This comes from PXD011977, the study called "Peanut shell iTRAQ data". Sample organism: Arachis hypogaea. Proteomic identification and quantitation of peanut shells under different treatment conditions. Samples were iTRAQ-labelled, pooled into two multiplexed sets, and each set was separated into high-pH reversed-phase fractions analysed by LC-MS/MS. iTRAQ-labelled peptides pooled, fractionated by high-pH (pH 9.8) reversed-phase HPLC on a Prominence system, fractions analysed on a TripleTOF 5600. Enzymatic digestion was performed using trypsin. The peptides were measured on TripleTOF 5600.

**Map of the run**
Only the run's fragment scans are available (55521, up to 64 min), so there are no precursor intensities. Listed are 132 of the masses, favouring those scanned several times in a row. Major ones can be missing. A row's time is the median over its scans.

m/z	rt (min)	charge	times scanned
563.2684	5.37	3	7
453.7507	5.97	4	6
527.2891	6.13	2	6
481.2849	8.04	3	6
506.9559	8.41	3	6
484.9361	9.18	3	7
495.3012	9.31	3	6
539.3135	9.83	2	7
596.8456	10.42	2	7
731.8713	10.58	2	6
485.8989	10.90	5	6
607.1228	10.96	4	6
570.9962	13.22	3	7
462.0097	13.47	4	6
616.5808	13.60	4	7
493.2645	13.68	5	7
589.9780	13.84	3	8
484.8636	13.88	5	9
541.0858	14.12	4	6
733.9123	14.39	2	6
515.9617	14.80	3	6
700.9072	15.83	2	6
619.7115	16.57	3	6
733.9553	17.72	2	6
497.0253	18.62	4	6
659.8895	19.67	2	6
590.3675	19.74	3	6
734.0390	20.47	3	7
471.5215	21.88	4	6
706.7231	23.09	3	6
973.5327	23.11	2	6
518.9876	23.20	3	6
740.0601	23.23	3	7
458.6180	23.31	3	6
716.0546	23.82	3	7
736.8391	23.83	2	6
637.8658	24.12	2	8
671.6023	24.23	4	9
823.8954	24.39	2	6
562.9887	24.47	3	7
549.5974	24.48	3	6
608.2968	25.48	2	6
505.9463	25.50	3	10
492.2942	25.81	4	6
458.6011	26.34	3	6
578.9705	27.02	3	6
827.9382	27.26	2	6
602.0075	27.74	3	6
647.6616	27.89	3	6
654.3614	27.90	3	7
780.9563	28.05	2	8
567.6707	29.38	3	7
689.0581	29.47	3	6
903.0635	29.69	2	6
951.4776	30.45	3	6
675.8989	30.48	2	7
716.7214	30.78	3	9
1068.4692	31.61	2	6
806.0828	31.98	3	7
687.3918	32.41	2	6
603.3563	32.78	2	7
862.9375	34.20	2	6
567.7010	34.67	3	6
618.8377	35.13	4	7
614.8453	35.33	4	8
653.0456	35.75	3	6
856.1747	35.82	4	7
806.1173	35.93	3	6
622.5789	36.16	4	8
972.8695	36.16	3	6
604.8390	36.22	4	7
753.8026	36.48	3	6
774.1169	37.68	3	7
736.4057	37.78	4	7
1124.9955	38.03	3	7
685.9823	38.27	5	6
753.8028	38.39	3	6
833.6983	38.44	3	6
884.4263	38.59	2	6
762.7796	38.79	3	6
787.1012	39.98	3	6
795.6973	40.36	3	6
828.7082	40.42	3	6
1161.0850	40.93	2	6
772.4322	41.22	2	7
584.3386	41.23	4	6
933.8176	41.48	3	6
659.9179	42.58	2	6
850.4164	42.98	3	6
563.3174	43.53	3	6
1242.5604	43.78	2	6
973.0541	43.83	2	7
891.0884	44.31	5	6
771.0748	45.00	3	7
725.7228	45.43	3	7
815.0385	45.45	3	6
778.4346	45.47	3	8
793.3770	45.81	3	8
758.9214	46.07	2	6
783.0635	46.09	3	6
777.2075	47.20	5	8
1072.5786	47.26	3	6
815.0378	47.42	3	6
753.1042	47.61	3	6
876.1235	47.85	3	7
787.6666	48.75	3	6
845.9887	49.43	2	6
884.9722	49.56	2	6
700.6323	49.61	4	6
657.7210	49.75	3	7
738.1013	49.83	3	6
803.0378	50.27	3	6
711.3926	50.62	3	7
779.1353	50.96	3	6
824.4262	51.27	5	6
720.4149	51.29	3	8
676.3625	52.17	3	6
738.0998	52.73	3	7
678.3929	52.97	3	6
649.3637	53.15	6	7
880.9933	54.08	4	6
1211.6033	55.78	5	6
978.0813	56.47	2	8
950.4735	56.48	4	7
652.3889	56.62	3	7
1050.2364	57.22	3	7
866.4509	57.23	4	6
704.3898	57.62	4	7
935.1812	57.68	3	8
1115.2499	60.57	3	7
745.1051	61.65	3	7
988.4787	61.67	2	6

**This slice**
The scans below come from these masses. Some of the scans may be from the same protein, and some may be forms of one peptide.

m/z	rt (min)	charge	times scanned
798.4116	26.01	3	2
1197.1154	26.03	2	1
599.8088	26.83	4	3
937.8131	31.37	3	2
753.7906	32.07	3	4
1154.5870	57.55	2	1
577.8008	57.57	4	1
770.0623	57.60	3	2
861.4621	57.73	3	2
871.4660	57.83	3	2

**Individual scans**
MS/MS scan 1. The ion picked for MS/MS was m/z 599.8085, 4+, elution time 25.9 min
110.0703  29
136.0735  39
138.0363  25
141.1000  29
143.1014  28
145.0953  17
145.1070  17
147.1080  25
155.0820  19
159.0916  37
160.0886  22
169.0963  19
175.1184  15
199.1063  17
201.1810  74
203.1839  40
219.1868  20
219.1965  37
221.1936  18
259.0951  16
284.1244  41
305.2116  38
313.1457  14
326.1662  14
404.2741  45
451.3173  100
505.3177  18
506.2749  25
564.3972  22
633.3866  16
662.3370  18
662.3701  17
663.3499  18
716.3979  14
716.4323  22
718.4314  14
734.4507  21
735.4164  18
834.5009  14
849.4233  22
Candidate: (itraq8)-SNLDDASAPADVSAIGSLETR selected as M+3
ID confidence: 0.45
Lower-ranked matches: other, probability 0.55
Identified fragments: 175.12 is y1, 305.21 is cleaved tag, 662.34 is y6, 716.40 is b4-H2O, 849.42 is b5

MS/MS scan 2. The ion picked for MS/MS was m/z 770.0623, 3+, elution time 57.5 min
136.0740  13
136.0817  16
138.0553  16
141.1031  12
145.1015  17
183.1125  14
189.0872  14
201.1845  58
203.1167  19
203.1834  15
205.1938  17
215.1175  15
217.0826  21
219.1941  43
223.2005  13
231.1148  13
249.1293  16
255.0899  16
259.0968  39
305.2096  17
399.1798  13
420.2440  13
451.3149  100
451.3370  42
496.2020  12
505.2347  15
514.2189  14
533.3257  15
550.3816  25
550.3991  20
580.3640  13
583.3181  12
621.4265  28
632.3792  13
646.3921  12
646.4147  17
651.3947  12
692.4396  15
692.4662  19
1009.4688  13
Candidate: TTGQEYSELLSEFMAAVK(itraq8)
ID confidence: 0.60
Lower-ranked matches: other, probability 0.40
Identified fragments: 136.07 is Y immonium, 451.31 is y1, 550.38 is y2, 621.43 is y3, 692.47 is y4

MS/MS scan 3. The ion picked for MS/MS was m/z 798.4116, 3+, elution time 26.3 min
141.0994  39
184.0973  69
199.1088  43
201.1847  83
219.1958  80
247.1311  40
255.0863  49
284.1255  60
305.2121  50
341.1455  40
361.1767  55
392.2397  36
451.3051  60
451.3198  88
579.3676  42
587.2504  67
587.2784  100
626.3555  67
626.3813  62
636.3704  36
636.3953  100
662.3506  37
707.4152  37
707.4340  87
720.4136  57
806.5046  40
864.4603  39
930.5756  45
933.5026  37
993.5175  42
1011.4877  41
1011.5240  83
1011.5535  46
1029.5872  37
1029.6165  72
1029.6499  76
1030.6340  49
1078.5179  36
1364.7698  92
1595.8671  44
Candidate: (itraq8)-SNLDDASAPADVSAIGSLETR
ID confidence: 0.60
Lower-ranked matches: other, probability 0.40
Identified fragments: 305.21 is cleaved tag, 392.24 is b1, 662.35 is y6, 933.50 is y9, 1078.52 is b8

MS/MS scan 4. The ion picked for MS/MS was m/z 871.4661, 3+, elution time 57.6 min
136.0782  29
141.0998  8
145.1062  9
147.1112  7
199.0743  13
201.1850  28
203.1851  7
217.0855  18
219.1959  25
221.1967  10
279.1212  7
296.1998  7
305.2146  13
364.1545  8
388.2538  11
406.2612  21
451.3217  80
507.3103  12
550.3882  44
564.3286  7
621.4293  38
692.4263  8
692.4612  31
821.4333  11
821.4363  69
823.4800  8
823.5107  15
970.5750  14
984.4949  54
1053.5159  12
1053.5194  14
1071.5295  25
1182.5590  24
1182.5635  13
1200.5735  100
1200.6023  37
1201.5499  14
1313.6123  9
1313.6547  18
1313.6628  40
Candidate: (itraq8)-TTGQEYSELLSEFMAAVK(itraq8)
ID confidence: 0.99
Identified fragments: 136.08 is Y immonium, 305.21 is cleaved tag, 364.15 is int. SEF, 406.26 is b1, 451.32 is y1, 507.31 is b2, 550.39 is y2, 564.33 is b3, 621.43 is y3, 692.46 is y4, 821.43 is b5, 823.51 is y5, 970.58 is y6, 984.49 is b6, 1053.52 is b7-H2O, 1071.53 is b7, 1182.56 is b8-H2O, 1200.57 is b8, 1313.65 is b9

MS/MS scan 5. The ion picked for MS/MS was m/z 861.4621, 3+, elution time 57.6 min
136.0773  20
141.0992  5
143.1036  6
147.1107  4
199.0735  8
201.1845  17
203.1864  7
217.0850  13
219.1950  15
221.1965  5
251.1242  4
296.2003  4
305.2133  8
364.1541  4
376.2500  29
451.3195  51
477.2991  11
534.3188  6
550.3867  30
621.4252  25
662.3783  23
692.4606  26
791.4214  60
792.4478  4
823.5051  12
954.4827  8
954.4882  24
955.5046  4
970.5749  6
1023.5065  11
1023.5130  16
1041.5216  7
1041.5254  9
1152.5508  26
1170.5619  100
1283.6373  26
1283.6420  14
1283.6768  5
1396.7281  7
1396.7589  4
Candidate: (itraq8)-ATGQEYSELLSEFMAAVK(itraq8)
ID confidence: 0.99
Identified fragments: 136.08 is Y immonium, 305.21 is cleaved tag, 376.25 is b1, 451.32 is y1, 477.30 is b2, 534.32 is b3, 550.39 is y2, 621.43 is y3, 662.38 is b4, 692.46 is y4, 791.42 is b5, 823.51 is y5, 954.48 is b6, 970.57 is y6, 1023.51 is b7-H2O, 1041.52 is b7, 1152.55 is b8-H2O, 1170.56 is b8, 1283.64 is b9, 1396.73 is b10

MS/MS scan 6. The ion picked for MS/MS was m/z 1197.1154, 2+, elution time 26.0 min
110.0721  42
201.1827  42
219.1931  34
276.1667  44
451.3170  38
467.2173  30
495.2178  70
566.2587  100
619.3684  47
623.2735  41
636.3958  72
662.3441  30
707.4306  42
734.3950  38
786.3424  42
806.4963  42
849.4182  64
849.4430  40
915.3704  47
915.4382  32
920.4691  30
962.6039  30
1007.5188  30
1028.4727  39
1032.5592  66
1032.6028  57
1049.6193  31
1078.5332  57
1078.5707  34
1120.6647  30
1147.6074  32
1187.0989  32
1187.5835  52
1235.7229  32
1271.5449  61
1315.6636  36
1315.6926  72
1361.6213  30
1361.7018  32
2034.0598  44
Candidate: (itraq8)-SNLDDASAPADVSAIGSLETR
ID confidence: 0.90
Identified fragments: 276.17 is y2, 619.37 is b3, 662.34 is y6, 734.40 is b4, 849.42 is b5, 920.47 is b6, 1032.56 is y10, 1078.53 is b8, 1147.61 is y11, 1315.69 is y13

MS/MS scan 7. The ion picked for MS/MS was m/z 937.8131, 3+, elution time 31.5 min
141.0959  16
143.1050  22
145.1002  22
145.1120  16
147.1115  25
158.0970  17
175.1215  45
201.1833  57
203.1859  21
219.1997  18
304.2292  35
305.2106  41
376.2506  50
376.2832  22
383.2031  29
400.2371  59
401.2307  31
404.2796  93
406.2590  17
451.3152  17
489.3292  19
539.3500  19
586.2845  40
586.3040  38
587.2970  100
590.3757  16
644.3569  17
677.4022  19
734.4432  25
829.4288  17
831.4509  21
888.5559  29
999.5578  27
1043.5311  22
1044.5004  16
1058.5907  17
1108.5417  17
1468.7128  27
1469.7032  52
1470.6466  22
Candidate: (itraq8)-TSALGMGDAVSSSSQQGGLQSPWVR selected as M+1
ID confidence: 0.65
Lower-ranked matches: other, probability 0.35
Identified fragments: 175.12 is y1, 305.21 is cleaved tag, 406.26 is b1, 644.36 is y5, 677.40 is b4, 734.44 is b5, 1108.54 is b9, 1468.71 is b13

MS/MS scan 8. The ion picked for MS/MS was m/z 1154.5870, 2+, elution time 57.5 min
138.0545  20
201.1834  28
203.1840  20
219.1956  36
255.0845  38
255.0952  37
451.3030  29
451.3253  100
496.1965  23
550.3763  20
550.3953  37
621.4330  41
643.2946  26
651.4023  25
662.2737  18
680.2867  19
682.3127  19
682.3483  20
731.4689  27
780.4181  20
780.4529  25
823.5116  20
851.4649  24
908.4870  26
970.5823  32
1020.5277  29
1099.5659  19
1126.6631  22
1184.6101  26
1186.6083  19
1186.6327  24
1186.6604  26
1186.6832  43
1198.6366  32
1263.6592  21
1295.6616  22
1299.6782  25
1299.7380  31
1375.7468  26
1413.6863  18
Compared with scan 4, this peptide measures about 304.22 Da lighter. Recurring here: that scan's y1, y2, y3, y5 and y6. Moved by the same mass: scan 4's b6 to 680.29.
Candidate: TTGQEYSELLSEFMAAVK(itraq8)
ID confidence: 0.90
Identified fragments: 451.33 is y1, 550.40 is y2, 621.43 is y3, 662.27 is b6-H2O, 680.29 is b6, 823.51 is y5, 970.58 is y6, 1186.66 is y8, 1299.74 is y9

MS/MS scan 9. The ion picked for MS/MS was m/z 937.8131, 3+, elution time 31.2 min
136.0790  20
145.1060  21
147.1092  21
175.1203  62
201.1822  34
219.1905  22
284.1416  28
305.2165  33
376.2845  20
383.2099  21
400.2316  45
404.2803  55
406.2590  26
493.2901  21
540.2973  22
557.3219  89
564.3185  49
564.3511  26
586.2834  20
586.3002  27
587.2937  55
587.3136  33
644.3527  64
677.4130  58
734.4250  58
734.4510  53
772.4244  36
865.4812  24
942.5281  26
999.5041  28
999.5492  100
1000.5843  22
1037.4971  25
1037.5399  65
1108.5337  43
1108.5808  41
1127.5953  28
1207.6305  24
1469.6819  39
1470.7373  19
Candidate: (itraq8)-TSALGMGDAVSSSSQQGGLQSPWVR selected as M+1
ID confidence: 0.98
Identified fragments: 175.12 is y1, 284.14 is int. PW, 383.21 is int. PWV, 406.26 is b1, 493.29 is b2, 540.30 is y4-NH3, 557.32 is y4, 564.32 is b3, 644.35 is y5, 677.41 is b4, 734.43 is b5, 772.42 is y6, 865.48 is b6, 942.53 is y8, 999.55 is y9, 1037.54 is b8, 1108.58 is b9, 1127.60 is y10, 1207.63 is b10

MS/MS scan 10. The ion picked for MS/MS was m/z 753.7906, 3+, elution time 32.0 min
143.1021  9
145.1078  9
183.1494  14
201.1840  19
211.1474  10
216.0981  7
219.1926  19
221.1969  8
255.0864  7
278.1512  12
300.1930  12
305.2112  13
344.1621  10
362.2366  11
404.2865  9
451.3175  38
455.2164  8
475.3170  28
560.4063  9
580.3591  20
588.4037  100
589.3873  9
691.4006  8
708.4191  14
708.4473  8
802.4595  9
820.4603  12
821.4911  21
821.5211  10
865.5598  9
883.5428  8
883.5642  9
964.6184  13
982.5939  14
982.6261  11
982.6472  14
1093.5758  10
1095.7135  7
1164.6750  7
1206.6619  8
Candidate: (itraq8)-GLLPPTVISQQLQEK(itraq8)
ID confidence: 0.99
Identified fragments: 216.10 is int. SQ, 300.19 is int. VIS, 305.21 is cleaved tag, 362.24 is b1, 451.32 is y1, 475.32 is b2, 560.41 is a3, 580.36 is y2, 588.40 is b3, 691.40 is y3-NH3, 708.42 is y3, 821.49 is y4, 865.56 is b6-H2O, 883.56 is b6, 964.62 is b7-H2O, 982.63 is b7, 1095.71 is b8, 1164.68 is y7

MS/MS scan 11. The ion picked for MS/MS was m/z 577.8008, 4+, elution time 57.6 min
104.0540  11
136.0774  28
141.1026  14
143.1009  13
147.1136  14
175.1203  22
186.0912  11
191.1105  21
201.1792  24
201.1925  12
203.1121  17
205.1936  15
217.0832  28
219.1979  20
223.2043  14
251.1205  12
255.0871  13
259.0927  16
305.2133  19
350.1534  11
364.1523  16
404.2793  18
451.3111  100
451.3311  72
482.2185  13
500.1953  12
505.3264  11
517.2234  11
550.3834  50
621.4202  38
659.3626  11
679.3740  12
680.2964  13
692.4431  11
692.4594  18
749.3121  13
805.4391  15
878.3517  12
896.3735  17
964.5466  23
Against scan 4, this peptide measures about 304.20 Da lighter. Shared peaks include that scan's y1, y2, y3 and y4. Shifted by that mass: scan 4's b5 to 517.22.
Candidate: TTGQEYSELLSEFMAAVK(itraq8)
ID confidence: 0.90
Identified fragments: 104.05 is M immonium, 136.08 is Y immonium, 305.21 is cleaved tag, 350.15 is int. FMA, 451.31 is y1, 500.20 is b5-NH3, 517.22 is b5, 550.38 is y2, 621.42 is y3, 692.46 is y4, 749.31 is b7-H2O, 878.35 is b8-H2O

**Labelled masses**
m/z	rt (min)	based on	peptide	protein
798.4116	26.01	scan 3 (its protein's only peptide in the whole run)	(itraq8)-SNLDDASAPADVSAIGSLETR (uncertain)	GBF-interacting protein 1 N-terminal domain-containing protein (A0A444ZDI8), if the peptide is right (rests on one peptide)
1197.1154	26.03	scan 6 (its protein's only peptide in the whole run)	(itraq8)-SNLDDASAPADVSAIGSLETR	GBF-interacting protein 1 N-terminal domain-containing protein (A0A444ZDI8) (rests on one peptide)
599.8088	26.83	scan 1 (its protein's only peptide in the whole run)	(itraq8)-SNLDDASAPADVSAIGSLETR selected as M+3 (only a guess)	GBF-interacting protein 1 N-terminal domain-containing protein (A0A444ZDI8), if the peptide is right (rests on one peptide)
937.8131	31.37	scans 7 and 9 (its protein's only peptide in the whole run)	(itraq8)-TSALGMGDAVSSSSQQGGLQSPWVR selected as M+1	GBF-interacting protein 1 N-terminal domain-containing protein (A0A444ZDI8) (rests on one peptide)
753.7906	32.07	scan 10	(itraq8)-GLLPPTVISQQLQEK(itraq8)	a variant or close relative of Malic enzyme (A0A445D2W2)
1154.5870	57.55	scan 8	TTGQEYSELLSEFMAAVK(itraq8)	a variant or close relative of Malic enzyme (A0A445D2W2)
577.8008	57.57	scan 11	TTGQEYSELLSEFMAAVK(itraq8)	a variant or close relative of Malic enzyme (A0A445D2W2)
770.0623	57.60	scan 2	TTGQEYSELLSEFMAAVK(itraq8) (uncertain)	a variant or close relative of Malic enzyme (A0A445D2W2), if the peptide is right
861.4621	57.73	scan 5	(itraq8)-ATGQEYSELLSEFMAAVK(itraq8)	Malic enzyme (A0A445D2W2)
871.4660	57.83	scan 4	(itraq8)-TTGQEYSELLSEFMAAVK(itraq8)	a variant or close relative of Malic enzyme (A0A445D2W2)

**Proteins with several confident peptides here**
- Scans 4, 5, 8, 10 and 11: 3 peptides of Malic enzyme (Ahy_A05g023259, A0A445D2W2) or of its close relatives. Scan 2 may belong here too.
- Scans 6 and 9: 2 peptides of GBF-interacting protein 1 N-terminal domain-containing protein (Ahy_B04g069756, A0A444ZDI8). These scans cover residues 161-185 and 401-421 of its 819 residues. Scans 1, 3 and 7 may belong here too.